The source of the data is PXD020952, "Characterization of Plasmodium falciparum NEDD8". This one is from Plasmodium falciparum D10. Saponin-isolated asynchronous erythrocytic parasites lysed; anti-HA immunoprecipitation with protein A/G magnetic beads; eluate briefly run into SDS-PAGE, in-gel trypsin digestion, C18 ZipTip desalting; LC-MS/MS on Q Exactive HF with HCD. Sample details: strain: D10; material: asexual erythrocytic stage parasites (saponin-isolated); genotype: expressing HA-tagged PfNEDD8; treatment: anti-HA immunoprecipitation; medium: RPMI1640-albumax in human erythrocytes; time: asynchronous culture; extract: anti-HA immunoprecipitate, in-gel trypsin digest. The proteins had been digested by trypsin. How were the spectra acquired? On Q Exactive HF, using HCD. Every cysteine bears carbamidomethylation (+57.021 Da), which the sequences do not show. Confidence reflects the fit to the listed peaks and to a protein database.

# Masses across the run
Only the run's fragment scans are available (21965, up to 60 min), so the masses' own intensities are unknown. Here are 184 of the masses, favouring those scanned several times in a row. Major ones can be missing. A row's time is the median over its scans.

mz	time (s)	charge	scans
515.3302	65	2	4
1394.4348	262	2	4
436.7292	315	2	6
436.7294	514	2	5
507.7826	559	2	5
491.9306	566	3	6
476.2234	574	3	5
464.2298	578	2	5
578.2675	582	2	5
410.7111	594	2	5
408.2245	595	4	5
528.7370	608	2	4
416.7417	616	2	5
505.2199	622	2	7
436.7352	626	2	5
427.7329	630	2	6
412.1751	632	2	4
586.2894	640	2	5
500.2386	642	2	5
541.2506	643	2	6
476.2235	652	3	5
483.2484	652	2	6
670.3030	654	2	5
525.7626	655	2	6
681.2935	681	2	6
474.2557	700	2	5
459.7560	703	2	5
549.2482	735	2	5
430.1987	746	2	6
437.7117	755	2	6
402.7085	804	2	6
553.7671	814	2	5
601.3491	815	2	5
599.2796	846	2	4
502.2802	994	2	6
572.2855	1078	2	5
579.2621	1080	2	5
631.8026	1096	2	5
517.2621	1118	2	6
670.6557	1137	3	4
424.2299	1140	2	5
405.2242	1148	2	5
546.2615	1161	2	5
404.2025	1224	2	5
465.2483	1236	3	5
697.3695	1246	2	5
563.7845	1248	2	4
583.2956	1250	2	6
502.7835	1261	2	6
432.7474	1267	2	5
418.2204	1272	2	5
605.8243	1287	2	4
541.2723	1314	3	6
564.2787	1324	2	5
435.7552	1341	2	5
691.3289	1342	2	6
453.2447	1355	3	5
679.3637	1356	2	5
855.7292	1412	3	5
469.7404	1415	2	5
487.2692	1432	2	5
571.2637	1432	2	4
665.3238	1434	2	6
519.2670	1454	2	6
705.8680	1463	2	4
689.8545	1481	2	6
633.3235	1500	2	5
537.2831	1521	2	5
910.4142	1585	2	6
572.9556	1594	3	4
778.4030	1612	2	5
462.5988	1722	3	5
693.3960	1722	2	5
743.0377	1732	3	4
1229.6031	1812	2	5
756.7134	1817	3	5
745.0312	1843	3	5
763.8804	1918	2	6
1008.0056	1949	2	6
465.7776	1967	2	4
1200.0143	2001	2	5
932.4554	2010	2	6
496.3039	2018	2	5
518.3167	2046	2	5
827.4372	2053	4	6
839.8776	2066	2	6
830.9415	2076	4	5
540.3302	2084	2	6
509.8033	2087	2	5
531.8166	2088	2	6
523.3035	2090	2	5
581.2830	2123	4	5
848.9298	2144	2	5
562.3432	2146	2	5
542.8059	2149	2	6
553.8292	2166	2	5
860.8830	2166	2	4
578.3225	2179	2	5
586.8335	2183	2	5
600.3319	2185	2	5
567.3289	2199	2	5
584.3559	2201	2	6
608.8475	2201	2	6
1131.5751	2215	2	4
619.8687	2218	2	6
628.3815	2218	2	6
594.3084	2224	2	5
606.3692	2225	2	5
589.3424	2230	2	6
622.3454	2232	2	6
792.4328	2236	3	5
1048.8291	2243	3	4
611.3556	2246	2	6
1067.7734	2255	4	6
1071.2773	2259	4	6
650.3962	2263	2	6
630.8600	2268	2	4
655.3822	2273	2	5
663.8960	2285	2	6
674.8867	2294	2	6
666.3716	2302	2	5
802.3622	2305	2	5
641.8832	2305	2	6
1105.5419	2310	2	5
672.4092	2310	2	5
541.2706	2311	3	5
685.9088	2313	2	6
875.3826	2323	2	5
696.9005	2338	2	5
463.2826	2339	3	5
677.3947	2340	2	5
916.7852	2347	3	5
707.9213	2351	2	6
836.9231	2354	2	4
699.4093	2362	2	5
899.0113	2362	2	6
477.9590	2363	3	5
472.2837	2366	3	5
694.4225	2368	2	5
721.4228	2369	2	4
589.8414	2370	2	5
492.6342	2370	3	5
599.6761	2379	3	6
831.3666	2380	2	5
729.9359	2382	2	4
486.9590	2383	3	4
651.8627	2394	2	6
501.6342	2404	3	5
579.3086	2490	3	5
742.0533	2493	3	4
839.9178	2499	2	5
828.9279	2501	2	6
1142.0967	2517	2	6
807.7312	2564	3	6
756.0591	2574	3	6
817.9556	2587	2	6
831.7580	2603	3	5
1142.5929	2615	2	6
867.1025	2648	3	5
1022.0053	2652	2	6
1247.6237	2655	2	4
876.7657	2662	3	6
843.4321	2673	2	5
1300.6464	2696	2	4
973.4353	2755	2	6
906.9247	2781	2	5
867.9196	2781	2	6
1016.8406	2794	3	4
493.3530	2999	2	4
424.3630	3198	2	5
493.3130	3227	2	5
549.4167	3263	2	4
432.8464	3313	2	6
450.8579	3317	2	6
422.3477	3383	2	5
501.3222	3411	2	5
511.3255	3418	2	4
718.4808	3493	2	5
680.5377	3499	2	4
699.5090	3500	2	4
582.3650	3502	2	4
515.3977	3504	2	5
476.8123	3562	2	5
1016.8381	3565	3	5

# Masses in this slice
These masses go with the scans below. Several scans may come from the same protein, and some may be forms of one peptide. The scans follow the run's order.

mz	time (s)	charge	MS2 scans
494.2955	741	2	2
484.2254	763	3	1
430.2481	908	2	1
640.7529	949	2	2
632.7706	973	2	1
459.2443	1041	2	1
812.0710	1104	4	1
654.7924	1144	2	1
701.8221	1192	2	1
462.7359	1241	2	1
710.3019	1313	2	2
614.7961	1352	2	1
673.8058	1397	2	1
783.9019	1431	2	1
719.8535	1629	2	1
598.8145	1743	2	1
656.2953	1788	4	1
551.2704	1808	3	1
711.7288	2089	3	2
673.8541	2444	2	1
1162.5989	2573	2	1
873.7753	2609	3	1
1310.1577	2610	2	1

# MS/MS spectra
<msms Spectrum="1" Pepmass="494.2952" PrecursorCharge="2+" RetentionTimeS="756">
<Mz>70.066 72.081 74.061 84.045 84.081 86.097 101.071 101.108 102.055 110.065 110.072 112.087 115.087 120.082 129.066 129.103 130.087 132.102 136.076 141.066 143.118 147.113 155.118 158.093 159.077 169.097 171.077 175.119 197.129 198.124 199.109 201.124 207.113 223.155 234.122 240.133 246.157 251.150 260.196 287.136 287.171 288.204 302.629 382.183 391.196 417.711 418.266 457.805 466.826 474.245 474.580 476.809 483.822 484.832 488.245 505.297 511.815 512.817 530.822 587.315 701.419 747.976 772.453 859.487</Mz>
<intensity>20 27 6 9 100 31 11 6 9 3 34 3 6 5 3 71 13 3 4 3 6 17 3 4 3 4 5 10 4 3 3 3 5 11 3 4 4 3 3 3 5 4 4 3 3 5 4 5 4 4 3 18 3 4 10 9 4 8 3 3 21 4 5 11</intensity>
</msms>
Possible sequences: {"KSAPVSTGIK": "very high"}
From: a variant or close relative of Histone H3 (A0A3Q0PQB6)
What each peak is:
y1 +K	147.113
y2 +I	260.196
y4 +TG	418.266
y5 +S	505.297
y7 +PV	701.419
y8 +A	772.453
y9 +S	859.487
b3 +KSA	287.171
y1-H2O	129.103
y1-NH3	130.087
b2-H2O	198.124
b2-NH3	199.109
a1	101.108
imm P	70.066
imm V	72.081
imm T	74.061
imm K-NH3	84.081
imm L/I	86.097

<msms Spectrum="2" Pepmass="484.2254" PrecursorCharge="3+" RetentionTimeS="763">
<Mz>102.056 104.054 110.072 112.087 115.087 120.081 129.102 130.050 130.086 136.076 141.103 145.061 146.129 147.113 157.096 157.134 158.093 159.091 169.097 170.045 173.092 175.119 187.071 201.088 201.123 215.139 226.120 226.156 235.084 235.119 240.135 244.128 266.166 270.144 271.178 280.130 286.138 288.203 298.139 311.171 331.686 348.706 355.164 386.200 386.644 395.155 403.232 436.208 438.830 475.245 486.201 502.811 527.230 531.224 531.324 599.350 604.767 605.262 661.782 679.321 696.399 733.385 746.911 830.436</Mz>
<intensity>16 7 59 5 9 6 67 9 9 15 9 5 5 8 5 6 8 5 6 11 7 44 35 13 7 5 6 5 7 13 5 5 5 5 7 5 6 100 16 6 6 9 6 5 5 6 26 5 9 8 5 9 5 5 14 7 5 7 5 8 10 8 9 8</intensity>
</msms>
Possible sequences: {"KNHEEEMKDLR and a sodium ion in place of a proton (+21.982 Da), position not fixed by the fragments": "high"}
What each peak is:
y1 +R	175.119
y2 +L	288.203
y3 +D	403.232
y4 +K	531.324
y4++	266.166
y5++ +M	331.686
y9++	604.767
y10++ +N	661.782
b4	531.224
b6++ +EE	395.155
y1-NH3	158.093
y2-NH3	271.178
y3-NH3	386.200
y8-H2O++	527.230
b2-NH3	226.120
b6-NH3++	386.644
KD internal	244.128
imm E	102.056
imm M	104.054
imm H	110.072
imm R-NH3	112.087

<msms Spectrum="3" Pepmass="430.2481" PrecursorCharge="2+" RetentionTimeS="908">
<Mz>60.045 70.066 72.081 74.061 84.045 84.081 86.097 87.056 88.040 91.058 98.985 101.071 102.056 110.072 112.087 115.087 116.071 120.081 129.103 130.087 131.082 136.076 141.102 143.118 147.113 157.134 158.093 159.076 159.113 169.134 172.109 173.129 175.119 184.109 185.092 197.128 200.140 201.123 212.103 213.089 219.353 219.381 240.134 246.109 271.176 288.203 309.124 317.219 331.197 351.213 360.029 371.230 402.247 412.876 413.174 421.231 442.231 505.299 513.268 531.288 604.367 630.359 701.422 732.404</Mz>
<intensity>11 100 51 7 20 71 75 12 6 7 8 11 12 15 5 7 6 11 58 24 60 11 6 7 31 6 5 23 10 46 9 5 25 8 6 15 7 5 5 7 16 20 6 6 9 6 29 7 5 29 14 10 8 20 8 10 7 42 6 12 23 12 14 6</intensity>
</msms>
Compared with scan 1, this peptide measures about 128.09 Da lighter. Recurring here: that scan's y1, y5 and y7. Shifted by that mass: scan 1's b3 to 159.076 (b2 here).
Possible sequences: {"SAPVSTGIK": "very high"}
From: a variant or close relative of Histone H3 (A0A3Q0PQB6)
What each peak is:
y1 +K	147.113
y3 +GI	317.219
y5 +ST	505.299
y6 +V	604.367
y7 +P	701.422
y7++	351.213
b2 +SA	159.076
b5 +PVS	442.231
y1-H2O	129.103
y1-NH3	130.087
y4-NH3++	201.123
a1	60.045
a2	131.082
PV-CO internal	169.134
PV internal	197.128
STG internal	246.109
imm P	70.066
imm V	72.081
imm T	74.061
imm K-NH3	84.081
imm L/I	86.097

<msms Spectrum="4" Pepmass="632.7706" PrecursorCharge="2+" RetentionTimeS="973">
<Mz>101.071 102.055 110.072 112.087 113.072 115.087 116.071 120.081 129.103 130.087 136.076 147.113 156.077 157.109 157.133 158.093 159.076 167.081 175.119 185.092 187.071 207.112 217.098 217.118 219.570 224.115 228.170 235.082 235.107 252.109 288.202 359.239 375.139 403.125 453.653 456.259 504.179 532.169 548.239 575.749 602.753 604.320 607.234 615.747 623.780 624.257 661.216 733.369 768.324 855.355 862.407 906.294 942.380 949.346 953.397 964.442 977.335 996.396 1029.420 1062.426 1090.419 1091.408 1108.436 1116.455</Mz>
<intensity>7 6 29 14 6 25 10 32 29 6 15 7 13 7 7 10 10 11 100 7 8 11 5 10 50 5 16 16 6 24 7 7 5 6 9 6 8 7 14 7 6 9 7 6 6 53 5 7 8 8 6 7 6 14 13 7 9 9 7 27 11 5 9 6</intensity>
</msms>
Possible sequences: {"NHEEEMNALR and a sodium ion in place of a proton (+21.982 Da), position not fixed by the fragments": "high"}
What each peak is:
y1 +R	175.119
y2 +L	288.202
y3 +A	359.239
y5 +MN	604.320
y6 +E	733.369
y9++ +HEE(+21.98)	575.749
b2 +NH	252.109
b4 +EE(+21.98)	532.169
b5 +E	661.216
b7 +MN	906.294
b7++	453.653
b8 +A	977.335
b9 +L	1090.419
y1-H2O	157.109
y1-NH3	158.093
y4-NH3	456.259
y8-NH3	996.396
b2-NH3	235.082
a2	224.115
a4	504.179
a8	949.346
a9	1062.426
precursor-NH3++	624.257
imm E	102.055
imm H	110.072
imm R-NH3	112.087

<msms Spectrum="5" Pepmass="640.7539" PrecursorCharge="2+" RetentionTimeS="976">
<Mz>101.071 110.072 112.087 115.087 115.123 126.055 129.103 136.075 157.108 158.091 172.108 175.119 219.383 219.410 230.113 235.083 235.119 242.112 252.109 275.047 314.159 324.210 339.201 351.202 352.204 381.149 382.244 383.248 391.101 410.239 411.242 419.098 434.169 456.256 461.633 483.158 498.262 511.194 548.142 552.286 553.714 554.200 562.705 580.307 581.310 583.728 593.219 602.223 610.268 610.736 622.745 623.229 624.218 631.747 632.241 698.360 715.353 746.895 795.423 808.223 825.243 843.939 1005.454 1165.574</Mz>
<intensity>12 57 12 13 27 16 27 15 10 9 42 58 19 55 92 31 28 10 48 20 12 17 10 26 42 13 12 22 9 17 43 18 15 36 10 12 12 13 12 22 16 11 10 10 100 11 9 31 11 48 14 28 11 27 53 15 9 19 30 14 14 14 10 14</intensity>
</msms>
Against scan 4, the neutral mass is about 15.97 Da heavier. Recurring here: that scan's b2 and y1. Shifted by that mass, divided by the ion's charge: scan 4's b4 to 548.142, b7++ to 461.633, y9++ to 583.728.
Possible sequences: {"NHEEEMNALR, carrying a calcium ion in place of two protons (+37.947 Da) at an undetermined site": "high"}
What each peak is:
y1 +R	175.119
y9++	583.728
b2 +NH	252.109
b3 +E	381.149
b4 +E(+37.95)	548.142
b6 +EM	808.223
b7++ +N	461.633
y1-H2O	157.108
y1-NH3	158.091
y4-NH3	456.256
y6-H2O	715.353
b2-NH3	235.083
precursor-H2O++	631.747
precursor-NH3++	632.241
imm H	110.072
imm R-NH3	112.087

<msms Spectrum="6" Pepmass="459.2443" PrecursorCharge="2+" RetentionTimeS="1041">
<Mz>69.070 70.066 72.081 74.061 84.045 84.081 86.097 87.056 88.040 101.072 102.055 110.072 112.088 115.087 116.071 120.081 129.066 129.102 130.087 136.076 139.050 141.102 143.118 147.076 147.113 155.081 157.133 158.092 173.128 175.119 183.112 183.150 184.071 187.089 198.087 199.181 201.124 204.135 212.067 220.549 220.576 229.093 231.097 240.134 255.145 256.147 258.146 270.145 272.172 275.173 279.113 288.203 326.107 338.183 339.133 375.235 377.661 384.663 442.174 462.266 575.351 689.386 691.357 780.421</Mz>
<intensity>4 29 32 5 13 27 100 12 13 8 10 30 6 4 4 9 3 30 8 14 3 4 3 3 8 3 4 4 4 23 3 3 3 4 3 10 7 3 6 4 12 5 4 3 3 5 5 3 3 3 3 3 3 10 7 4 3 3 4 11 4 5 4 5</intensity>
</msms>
Possible sequences: {"NNNLSSLR": "very high"}
From: Cullin-1, putative (PF3D7_0811000, Q8IAU5)
What each peak is:
y1 +R	175.119
y2 +L	288.203
y3 +S	375.235
y4 +S	462.266
y5 +L	575.351
b2 +NN	229.093
y1-NH3	158.092
b2-NH3	212.067
b3-NH3	326.107
a1	87.056
imm L/I	86.097
imm R-NH3	112.088

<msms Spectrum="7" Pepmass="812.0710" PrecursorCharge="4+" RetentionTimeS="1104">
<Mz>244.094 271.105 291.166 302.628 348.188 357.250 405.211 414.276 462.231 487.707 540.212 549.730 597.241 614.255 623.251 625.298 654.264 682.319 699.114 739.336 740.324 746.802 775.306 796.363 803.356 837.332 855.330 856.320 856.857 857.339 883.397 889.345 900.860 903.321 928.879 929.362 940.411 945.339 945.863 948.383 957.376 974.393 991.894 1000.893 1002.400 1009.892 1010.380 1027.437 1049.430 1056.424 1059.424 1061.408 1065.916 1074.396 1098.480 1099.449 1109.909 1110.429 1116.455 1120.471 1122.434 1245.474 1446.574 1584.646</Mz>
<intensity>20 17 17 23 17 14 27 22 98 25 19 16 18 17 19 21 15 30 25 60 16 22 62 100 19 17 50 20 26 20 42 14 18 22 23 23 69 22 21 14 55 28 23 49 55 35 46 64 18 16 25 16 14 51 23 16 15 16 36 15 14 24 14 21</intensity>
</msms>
Possible sequences: {"GGSGGSHGGGSGFGGESGGSYGGGEEASGSGGGYGGGSGK + a sodium ion in place of a proton (+21.982 Da) (site open)": "high"}
What each peak is:
y3 +SGK	291.166
y4 +G	348.188
y5 +G	405.211
y6 +G	462.231
y7 +Y	625.298
y8 +G	682.319
y9 +G	739.336
y10 +G	796.363
y11 +S	883.397
y12 +G	940.411
y13 +S	1027.437
y14 +A	1098.480
y15++ +E	614.255
y18++ +GGE(+21.98)	746.802
y19++ +G	775.306
y20++ +Y	856.857
y22++ +GS	928.879
y23++ +G	957.376
y24++ +S	1000.893
y27++ +GGE	1122.434
y34+++	948.383
b7	540.212
b8 +G	597.241
b9 +G	654.264
b12 +GSG	855.330
b13 +F	1002.400
b14 +G	1059.424
b15 +G	1116.455
b16 +E	1245.474
b16++	623.251
b19 +SGG	1446.574
b25++	1009.892
b26++ +E	1074.396
b27++ +A	1109.909
y24-H2O++	991.894
y25-H2O++	1056.424
b12-H2O	837.332
b15-H2O++	549.730
GGE internal	244.094

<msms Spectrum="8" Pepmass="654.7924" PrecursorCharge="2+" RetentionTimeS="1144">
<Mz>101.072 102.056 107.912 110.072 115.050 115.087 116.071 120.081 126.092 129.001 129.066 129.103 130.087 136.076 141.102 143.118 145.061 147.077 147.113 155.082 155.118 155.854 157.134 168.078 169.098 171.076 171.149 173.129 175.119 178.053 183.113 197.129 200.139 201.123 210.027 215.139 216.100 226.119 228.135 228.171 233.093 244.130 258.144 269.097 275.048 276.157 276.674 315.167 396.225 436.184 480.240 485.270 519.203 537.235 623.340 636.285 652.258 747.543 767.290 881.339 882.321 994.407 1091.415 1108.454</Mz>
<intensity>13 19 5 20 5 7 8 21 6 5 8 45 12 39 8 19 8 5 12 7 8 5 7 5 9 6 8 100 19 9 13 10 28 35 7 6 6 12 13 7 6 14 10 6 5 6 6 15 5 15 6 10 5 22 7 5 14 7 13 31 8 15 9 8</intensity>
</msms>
Possible sequences: {"SLNLNDDTCEK": "very high"}
From: Cullin-1, putative (PF3D7_0811000, Q8IAU5)
What each peak is:
y1 +K	147.113
y2 +E	276.157
y3 +C	436.184
y4 +T	537.235
y5 +D	652.258
y6 +D	767.290
y7 +N	881.339
y8 +L	994.407
y9 +N	1108.454
b2 +SL	201.123
b3 +N	315.167
y1-H2O	129.103
y1-NH3	130.087
y2-H2O	258.144
y9-NH3	1091.415
b2-H2O	183.113
a2	173.129
imm E	102.056

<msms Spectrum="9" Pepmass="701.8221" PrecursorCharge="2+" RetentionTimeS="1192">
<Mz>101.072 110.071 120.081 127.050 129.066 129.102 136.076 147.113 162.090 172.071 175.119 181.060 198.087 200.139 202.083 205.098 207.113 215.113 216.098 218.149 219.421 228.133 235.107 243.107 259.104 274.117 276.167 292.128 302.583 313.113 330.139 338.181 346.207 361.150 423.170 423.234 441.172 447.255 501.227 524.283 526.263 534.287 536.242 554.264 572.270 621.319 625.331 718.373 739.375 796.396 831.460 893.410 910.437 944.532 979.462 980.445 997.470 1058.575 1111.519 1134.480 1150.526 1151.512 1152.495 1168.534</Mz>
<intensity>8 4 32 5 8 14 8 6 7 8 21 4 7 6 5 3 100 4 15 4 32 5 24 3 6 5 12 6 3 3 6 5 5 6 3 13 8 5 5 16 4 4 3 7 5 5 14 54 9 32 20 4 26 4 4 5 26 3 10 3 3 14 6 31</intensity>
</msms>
Possible sequences: {"SFGNSNGNTTFTR": "very high"}
From: FoP domain-containing protein, putative (PF3D7_0519700, C0H4F1)
What each peak is:
y1 +R	175.119
y2 +T	276.167
y3 +F	423.234
y4 +T	524.283
y5 +T	625.331
y6 +N	739.375
y7 +G	796.396
y8 +N	910.437
y9 +S	997.470
y10 +N	1111.519
y11 +G	1168.534
b2 +SF	235.107
b3 +G	292.128
y8-NH3	893.410
y9-H2O	979.462
y9-NH3	980.445
y11-H2O	1150.526
y11-NH3	1151.512
b3-H2O	274.117
a2	207.113
GN internal	172.071
NT-H2O internal	198.087
NS internal	202.083
FG internal	205.098
NT internal	216.098
GNS internal	259.104
imm F	120.081

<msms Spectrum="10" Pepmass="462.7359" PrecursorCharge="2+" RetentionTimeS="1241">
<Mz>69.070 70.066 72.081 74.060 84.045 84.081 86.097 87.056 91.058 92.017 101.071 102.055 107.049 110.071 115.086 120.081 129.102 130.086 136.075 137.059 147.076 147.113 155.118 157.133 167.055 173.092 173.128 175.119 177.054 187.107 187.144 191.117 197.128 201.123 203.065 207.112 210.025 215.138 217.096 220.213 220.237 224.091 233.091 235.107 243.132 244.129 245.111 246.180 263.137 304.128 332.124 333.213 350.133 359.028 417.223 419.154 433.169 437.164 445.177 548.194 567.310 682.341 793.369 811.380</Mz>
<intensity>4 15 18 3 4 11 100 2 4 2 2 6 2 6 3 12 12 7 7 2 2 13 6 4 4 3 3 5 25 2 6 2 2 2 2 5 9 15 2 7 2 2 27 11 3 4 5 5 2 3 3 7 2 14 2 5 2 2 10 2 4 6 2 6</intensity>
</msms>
Possible sequences: {"IEDSFSVK": "very high"}
From: Antithrombin-III (SERPINC1, P41361, Bos taurus), a common contaminant
What each peak is:
y1 +K	147.113
y2 +V	246.180
y3 +S	333.213
y5 +SF	567.310
y6 +D	682.341
y7 +E	811.380
b2 +IE	243.132
y1-H2O	129.102
y1-NH3	130.086
y7-H2O	793.369
a2	215.138
SV internal	187.107
DS internal	203.065
SF-CO internal	207.112
SF-H2O internal	217.096
SF internal	235.107
DSF-H2O internal	332.124
DSF internal	350.133
DSFS internal	437.164
imm V	72.081
imm E-H2O	84.045
imm K-NH3	84.081
imm L/I	86.097
imm E	102.055
imm F	120.081

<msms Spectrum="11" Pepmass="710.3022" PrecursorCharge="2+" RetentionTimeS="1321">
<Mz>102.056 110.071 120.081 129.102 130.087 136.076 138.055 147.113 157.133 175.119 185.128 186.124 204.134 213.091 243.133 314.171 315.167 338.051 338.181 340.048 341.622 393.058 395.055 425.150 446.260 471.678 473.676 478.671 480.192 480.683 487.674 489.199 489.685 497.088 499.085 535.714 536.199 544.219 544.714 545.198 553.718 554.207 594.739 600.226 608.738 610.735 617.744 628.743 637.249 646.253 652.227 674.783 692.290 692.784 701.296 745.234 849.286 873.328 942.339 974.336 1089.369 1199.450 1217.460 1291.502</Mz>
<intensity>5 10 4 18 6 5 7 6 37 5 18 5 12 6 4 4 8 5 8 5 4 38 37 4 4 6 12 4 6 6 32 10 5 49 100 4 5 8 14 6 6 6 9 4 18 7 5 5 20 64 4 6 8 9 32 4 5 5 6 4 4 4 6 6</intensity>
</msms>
Possible sequences: {"ALEESNYELEGK with a calcium ion in place of two protons (+37.947 Da); the site is not settled": "high"}
What each peak is:
y1 +K	147.113
y2 +G	204.134
y4 +LE	446.260
y8++	489.199
y9++ +E	553.718
y11++ +LE	674.783
b2 +AL	185.128
b3 +E	314.171
b8	974.336
y1-H2O	129.102
y1-NH3	130.087
y2-H2O	186.124
y3-H2O	315.167
y7-NH3	873.328
y8-H2O++	480.192
y8-NH3++	480.683
y9-H2O++	544.714
y10-H2O	1217.460
b10-NH3	1199.450
a2	157.133
precursor-H2O++	701.296
imm E	102.056
imm Y	136.076

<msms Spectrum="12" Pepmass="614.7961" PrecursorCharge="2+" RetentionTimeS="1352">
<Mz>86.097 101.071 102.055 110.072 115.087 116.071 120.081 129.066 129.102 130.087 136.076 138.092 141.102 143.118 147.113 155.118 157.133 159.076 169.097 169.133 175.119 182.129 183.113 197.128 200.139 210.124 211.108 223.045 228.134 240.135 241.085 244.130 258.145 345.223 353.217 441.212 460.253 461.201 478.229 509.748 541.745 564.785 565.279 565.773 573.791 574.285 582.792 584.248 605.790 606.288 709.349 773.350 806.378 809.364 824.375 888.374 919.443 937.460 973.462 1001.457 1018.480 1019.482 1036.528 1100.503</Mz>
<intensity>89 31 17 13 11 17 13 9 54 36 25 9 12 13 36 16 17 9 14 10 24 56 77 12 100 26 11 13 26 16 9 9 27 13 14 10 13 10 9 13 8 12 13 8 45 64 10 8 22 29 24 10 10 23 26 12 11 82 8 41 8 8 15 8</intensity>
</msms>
Possible sequences: {"QVLDNLTM(+15.99)EK + a sodium ion in place of a proton (+21.982 Da) (site open)": "low"}
What each peak is:
y1 +K	147.113
y7	888.374
y8 +L	1001.457
b2 +QV	228.134
b4 +LD(+21.98)	478.229
y1-H2O	129.102
y1-NH3	130.087
y2-H2O	258.145
y7-CH4SO	824.375
y8-CH4SO	937.460
y9-CH4SO	1036.528
b2-H2O	210.124
b2-NH3	211.108
b4-NH3	461.201
b9-CH4SO	1018.480
a1	101.071
a2	200.139
precursor-CH4SO++	582.792
precursor-H2O++	605.790
precursor-NH3++	606.288
imm L/I	86.097
imm E	102.055
b9-CH4SO iso1	1019.482

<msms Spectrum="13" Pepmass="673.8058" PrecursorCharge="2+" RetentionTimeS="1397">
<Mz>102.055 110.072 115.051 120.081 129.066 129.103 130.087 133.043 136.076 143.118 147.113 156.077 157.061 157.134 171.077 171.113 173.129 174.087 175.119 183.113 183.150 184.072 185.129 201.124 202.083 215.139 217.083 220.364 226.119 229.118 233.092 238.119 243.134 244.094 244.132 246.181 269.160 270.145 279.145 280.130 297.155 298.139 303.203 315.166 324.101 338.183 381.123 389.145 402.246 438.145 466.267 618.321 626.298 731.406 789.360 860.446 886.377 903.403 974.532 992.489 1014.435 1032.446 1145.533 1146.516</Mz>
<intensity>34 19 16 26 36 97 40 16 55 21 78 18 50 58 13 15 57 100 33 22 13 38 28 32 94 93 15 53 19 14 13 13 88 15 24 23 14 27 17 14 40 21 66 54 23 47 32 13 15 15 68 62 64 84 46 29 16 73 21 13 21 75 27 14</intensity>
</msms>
Possible sequences: {"NSLENYCYGVK": "very high"}
From: Heat shock 70 kDa protein (P11144)
What each peak is:
y1 +K	147.113
y2 +V	246.181
y3 +G	303.203
y4 +Y	466.267
y5 +C	626.298
y6 +Y	789.360
y7 +N	903.403
y8 +E	1032.446
y9 +L	1145.533
b2 +NS	202.083
b3 +L	315.166
y1-H2O	129.103
y1-NH3	130.087
y7-NH3	886.377
y8-H2O	1014.435
b2-H2O	184.072
b3-H2O	297.155
b3-NH3	298.139
a2	174.087
SL-CO internal	173.129
SL-H2O internal	183.113
SL internal	201.124
LE-CO internal	215.139
LE internal	243.134
EN internal	244.094
YC internal	324.101
CYG internal	381.123
NYC internal	438.145
imm E	102.055
imm C(cam)	133.043
imm Y	136.076

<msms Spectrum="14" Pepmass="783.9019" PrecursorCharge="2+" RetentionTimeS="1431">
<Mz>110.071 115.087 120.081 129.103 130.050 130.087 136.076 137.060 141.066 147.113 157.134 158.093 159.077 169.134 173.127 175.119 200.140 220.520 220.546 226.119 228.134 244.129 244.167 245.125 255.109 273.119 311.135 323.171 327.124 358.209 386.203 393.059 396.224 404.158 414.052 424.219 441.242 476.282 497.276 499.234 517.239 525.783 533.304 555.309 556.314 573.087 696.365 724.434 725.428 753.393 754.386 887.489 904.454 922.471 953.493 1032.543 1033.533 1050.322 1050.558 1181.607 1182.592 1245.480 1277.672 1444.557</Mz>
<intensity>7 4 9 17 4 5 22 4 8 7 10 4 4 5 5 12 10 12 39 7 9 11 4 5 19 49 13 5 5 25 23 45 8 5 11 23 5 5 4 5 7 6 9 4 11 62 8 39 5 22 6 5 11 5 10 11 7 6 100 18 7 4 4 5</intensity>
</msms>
Possible sequences: {"GTNLMPSIGYGSNKK": "very high"}
From: 60S ribosomal protein L32 (PF3D7_0903900, Q8I3B0)
What each peak is:
y1 +K	147.113
y4 +SNK	476.282
y5 +G	533.304
y6 +Y	696.365
y7 +G	753.393
y10 +PSI	1050.558
y10++	525.783
y11 +M	1181.607
b2 +GT	159.077
b3 +N	273.119
b4 +L	386.203
b5 +M	517.239
y1-H2O	129.103
y1-NH3	130.087
y10-H2O	1032.543
y10-NH3	1033.533
b2-H2O	141.066
b3-H2O	255.109
b5-H2O	499.234
a3	245.125
a4	358.209
NL-CO internal	200.140
NL internal	228.134
imm Y	136.076

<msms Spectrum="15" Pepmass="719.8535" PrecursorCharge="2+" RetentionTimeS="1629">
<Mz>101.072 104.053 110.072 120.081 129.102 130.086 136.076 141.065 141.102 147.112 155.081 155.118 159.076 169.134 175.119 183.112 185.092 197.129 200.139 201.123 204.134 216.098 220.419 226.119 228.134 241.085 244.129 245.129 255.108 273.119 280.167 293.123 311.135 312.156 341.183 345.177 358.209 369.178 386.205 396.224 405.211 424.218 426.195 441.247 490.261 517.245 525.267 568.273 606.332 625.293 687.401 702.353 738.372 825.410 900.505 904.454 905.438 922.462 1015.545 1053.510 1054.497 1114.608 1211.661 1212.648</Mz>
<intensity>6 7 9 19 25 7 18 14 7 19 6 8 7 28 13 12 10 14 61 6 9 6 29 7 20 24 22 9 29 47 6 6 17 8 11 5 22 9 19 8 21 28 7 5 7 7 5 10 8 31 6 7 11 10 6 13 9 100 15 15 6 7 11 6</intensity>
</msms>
Compared with scan 14, the neutral mass is about 128.10 Da lighter. The peaks in common include scan 14's b2, b3, b4, b5 and y1. Shifted by that mass: scan 14's y5 to 405.211 (y4 here), y6 to 568.273 (y5 here), y7 to 625.293 (y6 here), y10 to 922.462 (y9 here), y11 to 1053.510 (y10 here).
Possible sequences: {"GTNLMPSIGYGSNK": "very high"}
From: 60S ribosomal protein L32 (PF3D7_0903900, Q8I3B0)
What each peak is:
y1 +K	147.112
y4 +GSN	405.211
y5 +Y	568.273
y6 +G	625.293
y7 +I	738.372
y8 +S	825.410
y9 +P	922.462
y10 +M	1053.510
b2 +GT	159.076
b3 +N	273.119
b4 +L	386.205
b5 +M	517.245
y1-H2O	129.102
y1-NH3	130.086
y2-NH3	244.129
y9-H2O	904.454
y9-NH3	905.438
b2-H2O	141.065
b3-H2O	255.108
b4-NH3	369.178
a4	358.209
SI-H2O internal	183.112
PS internal	185.092
NL-CO internal	200.139
SI internal	201.123
TN internal	216.098
NL internal	228.134
LM internal	245.129
imm M	104.053
imm Y	136.076

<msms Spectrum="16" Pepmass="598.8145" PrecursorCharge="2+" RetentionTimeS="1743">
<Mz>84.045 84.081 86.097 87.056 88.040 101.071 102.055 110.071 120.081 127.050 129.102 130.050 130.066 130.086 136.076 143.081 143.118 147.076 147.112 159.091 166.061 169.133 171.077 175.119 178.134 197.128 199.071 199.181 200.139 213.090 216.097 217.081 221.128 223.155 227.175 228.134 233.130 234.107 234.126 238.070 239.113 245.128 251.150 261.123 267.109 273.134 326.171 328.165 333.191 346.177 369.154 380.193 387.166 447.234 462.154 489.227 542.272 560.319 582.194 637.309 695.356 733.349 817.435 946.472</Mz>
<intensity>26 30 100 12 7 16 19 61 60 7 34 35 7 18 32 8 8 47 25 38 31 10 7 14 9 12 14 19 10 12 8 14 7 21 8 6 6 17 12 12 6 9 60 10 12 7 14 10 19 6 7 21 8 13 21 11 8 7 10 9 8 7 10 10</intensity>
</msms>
Possible sequences: {"LHEWALNWK": "very high"}
From: phosphatidylinositol 3-kinase (PF3D7_0515300, Q8I3V5)
What each peak is:
y1 +K	147.112
y2 +W	333.191
y3 +N	447.234
y4 +L	560.319
y6 +WA	817.435
y7 +E	946.472
y8++ +H	542.272
b2 +LH	251.150
b3 +E	380.193
b5 +WA	637.309
y1-H2O	129.102
y1-NH3	130.086
a2	223.155
EWA-H2O internal	369.154
EWA internal	387.166
imm E-H2O	84.045
imm K-NH3	84.081
imm L/I	86.097
imm N	87.056
imm E	102.055
imm H	110.071
imm W	159.091

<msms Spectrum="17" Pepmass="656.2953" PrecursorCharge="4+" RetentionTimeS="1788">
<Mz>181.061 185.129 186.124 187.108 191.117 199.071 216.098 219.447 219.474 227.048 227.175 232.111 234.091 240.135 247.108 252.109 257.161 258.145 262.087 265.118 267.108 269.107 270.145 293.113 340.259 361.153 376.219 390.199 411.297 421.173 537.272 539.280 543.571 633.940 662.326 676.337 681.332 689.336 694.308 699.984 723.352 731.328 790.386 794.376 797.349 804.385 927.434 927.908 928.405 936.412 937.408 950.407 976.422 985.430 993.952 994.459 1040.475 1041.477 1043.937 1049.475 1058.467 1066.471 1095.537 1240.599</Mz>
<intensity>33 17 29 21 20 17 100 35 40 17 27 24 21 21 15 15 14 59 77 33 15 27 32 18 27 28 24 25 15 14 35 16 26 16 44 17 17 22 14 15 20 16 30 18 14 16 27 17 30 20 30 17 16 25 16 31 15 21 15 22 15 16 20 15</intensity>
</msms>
Possible sequences: {"SQYEQLAEQNRKDAEAWFNEK and a potassium ion in place of a proton (+37.956 Da), position not fixed by the fragments": "low"}
What each peak is:
y3 +NEK	390.199
y4 +F	537.272
y5 +W	723.352
y6 +A	794.376
y8 +AE	994.459
y15++	937.408
y16++ +L	993.952
b2 +SQ	216.098
b13+++	543.571
b16++ +AEA	950.407
b16+++	633.940
y2-H2O	258.145
y15-H2O++	928.405
y16-NH3++	985.430
y17-NH3++	1049.475
b2-NH3	199.071
b3-H2O	361.153
b6-H2O	731.328
QYE internal	421.173

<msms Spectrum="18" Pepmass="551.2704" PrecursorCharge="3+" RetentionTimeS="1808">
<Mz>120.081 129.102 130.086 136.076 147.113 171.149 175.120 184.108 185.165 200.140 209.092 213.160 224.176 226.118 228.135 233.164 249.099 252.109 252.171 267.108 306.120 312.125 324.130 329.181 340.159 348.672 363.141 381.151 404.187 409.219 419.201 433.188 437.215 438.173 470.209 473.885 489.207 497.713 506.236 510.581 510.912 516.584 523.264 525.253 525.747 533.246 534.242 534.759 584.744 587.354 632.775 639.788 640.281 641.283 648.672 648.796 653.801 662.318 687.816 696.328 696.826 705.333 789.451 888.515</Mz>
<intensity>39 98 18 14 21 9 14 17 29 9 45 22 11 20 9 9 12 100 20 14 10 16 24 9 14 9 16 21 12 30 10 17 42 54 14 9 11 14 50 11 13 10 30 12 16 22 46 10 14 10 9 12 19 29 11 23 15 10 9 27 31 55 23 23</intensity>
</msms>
Possible sequences: {"NKLNDLEEALQQAK with a calcium ion in place of two protons (+37.947 Da) (unlocalised)": "high"}
What each peak is:
y1 +K	147.113
y5	587.354
y11++	648.796
y12++ +L	705.333
b5++	312.125
b7++ +LE	433.188
b8++ +E	497.713
b11++ +ALQ	653.801
y1-H2O	129.102
y1-NH3	130.086
y2-H2O	200.140
y3-NH3	329.181
y11-H2O++	639.788
y11-NH3++	640.281
y12-H2O++	696.328
y12-NH3++	696.826
b2-NH3	226.118
b8-NH3++	489.207

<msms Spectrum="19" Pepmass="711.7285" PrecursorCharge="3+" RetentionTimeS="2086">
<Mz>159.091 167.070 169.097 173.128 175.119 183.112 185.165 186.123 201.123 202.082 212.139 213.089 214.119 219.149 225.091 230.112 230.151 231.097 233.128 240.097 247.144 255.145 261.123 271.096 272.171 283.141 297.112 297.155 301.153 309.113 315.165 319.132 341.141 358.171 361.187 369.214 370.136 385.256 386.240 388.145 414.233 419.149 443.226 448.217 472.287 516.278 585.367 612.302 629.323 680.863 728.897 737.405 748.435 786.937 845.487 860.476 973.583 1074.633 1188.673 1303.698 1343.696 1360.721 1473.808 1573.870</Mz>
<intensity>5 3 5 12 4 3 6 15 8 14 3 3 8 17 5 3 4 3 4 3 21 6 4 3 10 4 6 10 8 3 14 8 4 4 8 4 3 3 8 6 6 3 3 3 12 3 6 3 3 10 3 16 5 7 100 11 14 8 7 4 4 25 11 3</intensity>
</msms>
Possible sequences: {"LSNVFVIGDNTKPYISLPR": "very high"}
From: 40S ribosomal protein S4 (PF3D7_1105400, Q8IIU8)
What each peak is:
y1 +R	175.119
y2 +P	272.171
y3 +L	385.256
y4 +S	472.287
y5 +I	585.367
y6 +Y	748.435
y7 +P	845.487
y8 +K	973.583
y9 +T	1074.633
y10 +N	1188.673
y11 +D	1303.698
y12 +G	1360.721
y12++	680.863
y13 +I	1473.808
y13++	737.405
y14++ +V	786.937
y15++ +F	860.476
b2 +LS	201.123
b3 +N	315.165
b4 +V	414.233
y2-NH3	255.145
y12-NH3	1343.696
y13-NH3++	728.897
b2-H2O	183.112
b3-H2O	297.155
a2	173.128
a4	386.240
NV-CO internal	186.123
SN internal	202.082
TK-H2O internal	212.139
NV internal	214.119
VF-CO internal	219.149
TK internal	230.151
PY-CO internal	233.128
VF internal	247.144
PY internal	261.123
SNV-H2O internal	283.141
SNV internal	301.153
NVF internal	361.187
GDNT internal	388.145
SNVF internal	448.217

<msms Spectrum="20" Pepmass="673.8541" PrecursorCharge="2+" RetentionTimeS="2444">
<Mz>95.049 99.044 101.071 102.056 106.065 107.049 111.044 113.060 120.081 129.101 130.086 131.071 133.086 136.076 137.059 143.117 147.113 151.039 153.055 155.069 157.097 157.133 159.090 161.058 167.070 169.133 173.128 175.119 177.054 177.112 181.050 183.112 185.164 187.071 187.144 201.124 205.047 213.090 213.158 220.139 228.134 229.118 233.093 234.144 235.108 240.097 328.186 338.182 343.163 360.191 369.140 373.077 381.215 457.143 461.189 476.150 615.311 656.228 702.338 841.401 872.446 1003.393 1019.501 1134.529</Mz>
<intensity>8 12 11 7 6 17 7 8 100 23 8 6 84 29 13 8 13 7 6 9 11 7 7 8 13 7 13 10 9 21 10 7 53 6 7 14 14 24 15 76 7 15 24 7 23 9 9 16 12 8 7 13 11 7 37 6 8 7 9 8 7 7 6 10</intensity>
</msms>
Possible sequences: {"IVDFGLSSFFSK": "very high"}
From: Calcium-dependent protein kinase 1 (CDPK1, P62344)
What each peak is:
y1 +K	147.113
y2 +S	234.144
y3 +F	381.215
y5 +SF	615.311
y6 +S	702.338
y8 +GL	872.446
y9 +F	1019.501
y10 +D	1134.529
b2 +IV	213.158
b3 +D	328.186
y1-H2O	129.101
y1-NH3	130.086
y6-NH3++	343.163
a2	185.164
imm F	120.081

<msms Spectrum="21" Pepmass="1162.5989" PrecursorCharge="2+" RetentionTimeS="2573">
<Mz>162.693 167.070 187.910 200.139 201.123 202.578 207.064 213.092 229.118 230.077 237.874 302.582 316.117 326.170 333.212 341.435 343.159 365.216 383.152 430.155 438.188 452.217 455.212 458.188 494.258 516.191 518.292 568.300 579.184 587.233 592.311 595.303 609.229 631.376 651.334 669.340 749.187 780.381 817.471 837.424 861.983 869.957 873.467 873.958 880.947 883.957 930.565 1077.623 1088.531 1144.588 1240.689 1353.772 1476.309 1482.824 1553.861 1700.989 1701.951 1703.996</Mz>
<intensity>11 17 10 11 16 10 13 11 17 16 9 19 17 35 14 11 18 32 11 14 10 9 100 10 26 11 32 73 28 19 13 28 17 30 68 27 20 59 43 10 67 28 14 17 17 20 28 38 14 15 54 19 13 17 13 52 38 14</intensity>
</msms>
Possible sequences: {"LDLNDEAAEIYFLSVINASVK": "very high"}
From: phosphatidylinositol 3-kinase (PF3D7_0515300, Q8I3V5)
What each peak is:
y3 +SVK	333.212
y5 +NA	518.292
y6 +I	631.376
y8 +SV	817.471
y9 +L	930.565
y10 +F	1077.623
y11 +Y	1240.689
y12 +I	1353.772
y13 +E	1482.824
y14 +A	1553.861
b2 +LD	229.118
a2	201.123
DLN internal	343.159
NDEA internal	430.155
DLND internal	458.188

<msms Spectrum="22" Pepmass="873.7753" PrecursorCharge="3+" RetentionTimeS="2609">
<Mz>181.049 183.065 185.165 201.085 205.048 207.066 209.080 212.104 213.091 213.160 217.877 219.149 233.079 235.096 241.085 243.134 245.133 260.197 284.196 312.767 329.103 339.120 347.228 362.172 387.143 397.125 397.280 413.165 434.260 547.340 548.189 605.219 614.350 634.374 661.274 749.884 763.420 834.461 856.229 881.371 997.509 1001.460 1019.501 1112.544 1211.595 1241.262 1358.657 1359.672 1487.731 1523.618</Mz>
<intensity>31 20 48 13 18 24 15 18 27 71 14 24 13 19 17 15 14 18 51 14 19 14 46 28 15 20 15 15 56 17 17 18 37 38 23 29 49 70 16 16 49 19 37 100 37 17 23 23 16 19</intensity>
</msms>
Possible sequences: {"VLALSTDDGFIEFVDYAESISSIK": "very high"}
From: phosphatidylinositol 3-kinase (PF3D7_0515300, Q8I3V5)
What each peak is:
y2 +IK	260.197
y3 +S	347.228
y4 +S	434.260
y5 +I	547.340
y6 +S	634.374
y7 +E	763.420
y8 +A	834.461
y9 +Y	997.509
y10 +D	1112.544
y11 +V	1211.595
y12 +F	1358.657
y13 +E	1487.731
b2 +VL	213.160
b3 +A	284.196
b4 +L	397.280
b10	1019.501
a2	185.165
AE internal	201.085
IE internal	243.134
FVD internal	362.172
y12 iso1	1359.672

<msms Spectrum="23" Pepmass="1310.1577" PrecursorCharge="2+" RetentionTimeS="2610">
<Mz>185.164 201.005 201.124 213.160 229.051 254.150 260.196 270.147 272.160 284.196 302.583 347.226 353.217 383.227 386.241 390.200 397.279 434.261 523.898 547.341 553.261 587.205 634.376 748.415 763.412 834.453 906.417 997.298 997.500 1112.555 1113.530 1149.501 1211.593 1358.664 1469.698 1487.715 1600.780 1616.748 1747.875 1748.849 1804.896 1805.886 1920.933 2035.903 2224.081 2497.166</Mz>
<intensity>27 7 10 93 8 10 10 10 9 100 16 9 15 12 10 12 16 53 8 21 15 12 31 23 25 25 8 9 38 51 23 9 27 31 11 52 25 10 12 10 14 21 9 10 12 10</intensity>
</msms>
The same neutral mass as scan 22, at another charge and at about the same time. Shared peaks include scan 22's y5, y6, y7, y8, y10, y11, y12 and y13.
Possible sequences: {"VLALSTDDGFIEFVDYAESISSIK": "very high"}
From: phosphatidylinositol 3-kinase (PF3D7_0515300, Q8I3V5)
What each peak is:
y2 +IK	260.196
y3 +S	347.226
y4 +S	434.261
y5 +I	547.341
y6 +S	634.376
y7 +E	763.412
y8 +A	834.453
y10 +DY	1112.555
y11 +V	1211.593
y12 +F	1358.664
y13 +E	1487.715
y14 +I	1600.780
y15 +F	1747.875
y16 +G	1804.896
b2 +VL	213.160
b3 +A	284.196
b4 +L	397.279
y13-H2O	1469.698
a2	185.164
LS internal	201.124
ALS-H2O internal	254.150
ALS internal	272.160
FIE internal	390.200
y16 iso1	1805.886

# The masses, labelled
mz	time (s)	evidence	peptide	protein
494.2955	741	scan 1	KSAPVSTGIK	a variant or close relative of Histone H3 (A0A3Q0PQB6)
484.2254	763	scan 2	KNHEEEMKDLR, carrying a sodium ion in place of a proton (+21.982 Da) at an undetermined site	-
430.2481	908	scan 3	SAPVSTGIK	a variant or close relative of Histone H3 (A0A3Q0PQB6)
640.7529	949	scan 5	NHEEEMNALR, carrying a calcium ion in place of two protons (+37.947 Da) at an undetermined site	-
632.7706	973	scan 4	NHEEEMNALR and a sodium ion in place of a proton (+21.982 Da), position not fixed by the fragments	-
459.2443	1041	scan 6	NNNLSSLR	Cullin-1, putative (Q8IAU5)
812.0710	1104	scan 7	GGSGGSHGGGSGFGGESGGSYGGGEEASGSGGGYGGGSGK with a sodium ion in place of a proton (+21.982 Da) (unlocalised)	-
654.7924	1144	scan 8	SLNLNDDTCEK	Cullin-1, putative (Q8IAU5)
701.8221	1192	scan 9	SFGNSNGNTTFTR	FoP domain-containing protein, putative (C0H4F1)
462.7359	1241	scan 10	IEDSFSVK	SERPINC1 of Bos taurus, a contaminant
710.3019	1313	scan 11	ALEESNYELEGK with a calcium ion in place of two protons (+37.947 Da) (unlocalised)	-
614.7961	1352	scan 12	QVLDNLTM(+15.99)EK plus a sodium ion in place of a proton (+21.982 Da), site not determined (only a guess)	-
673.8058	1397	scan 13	NSLENYCYGVK	Heat shock 70 kDa protein (P11144)
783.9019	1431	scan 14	GTNLMPSIGYGSNKK	60S ribosomal protein L32 (Q8I3B0)
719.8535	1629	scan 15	GTNLMPSIGYGSNK	60S ribosomal protein L32 (Q8I3B0)
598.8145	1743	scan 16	LHEWALNWK	phosphatidylinositol 3-kinase (Q8I3V5)
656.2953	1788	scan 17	SQYEQLAEQNRKDAEAWFNEK, carrying a potassium ion in place of a proton (+37.956 Da) at an undetermined site (only a guess)	-
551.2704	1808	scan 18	NKLNDLEEALQQAK, carrying a calcium ion in place of two protons (+37.947 Da) at an undetermined site	-
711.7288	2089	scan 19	LSNVFVIGDNTKPYISLPR	40S ribosomal protein S4 (Q8IIU8)
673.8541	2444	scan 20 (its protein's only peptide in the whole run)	IVDFGLSSFFSK	CDPK1 (rests on one peptide)
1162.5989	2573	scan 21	LDLNDEAAEIYFLSVINASVK	phosphatidylinositol 3-kinase (Q8I3V5)
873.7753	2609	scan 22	VLALSTDDGFIEFVDYAESISSIK	phosphatidylinositol 3-kinase (Q8I3V5)
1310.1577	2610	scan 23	VLALSTDDGFIEFVDYAESISSIK	phosphatidylinositol 3-kinase (Q8I3V5)

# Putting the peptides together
- Scans 1 and 3: 2 peptides of Histone H3 (A0A3Q0PQB6) or of its close relatives.
- Scans 6 and 8: 2 peptides of Cullin-1, putative (PF3D7_0811000, Q8IAU5). These scans cover residues 244-254 and 284-291 of its 829 residues.
- Scans 14 and 15: 2 peptides of 60S ribosomal protein L32 (PF3D7_0903900, Q8I3B0). These scans cover residues 48-62 of its 131 residues.
- Scans 16, 21, 22 and 23: 3 peptides of phosphatidylinositol 3-kinase (PF3D7_0515300, Q8I3V5). These scans cover residues 1917-1940, 2095-2115 and 2125-2133 of its 2133 residues.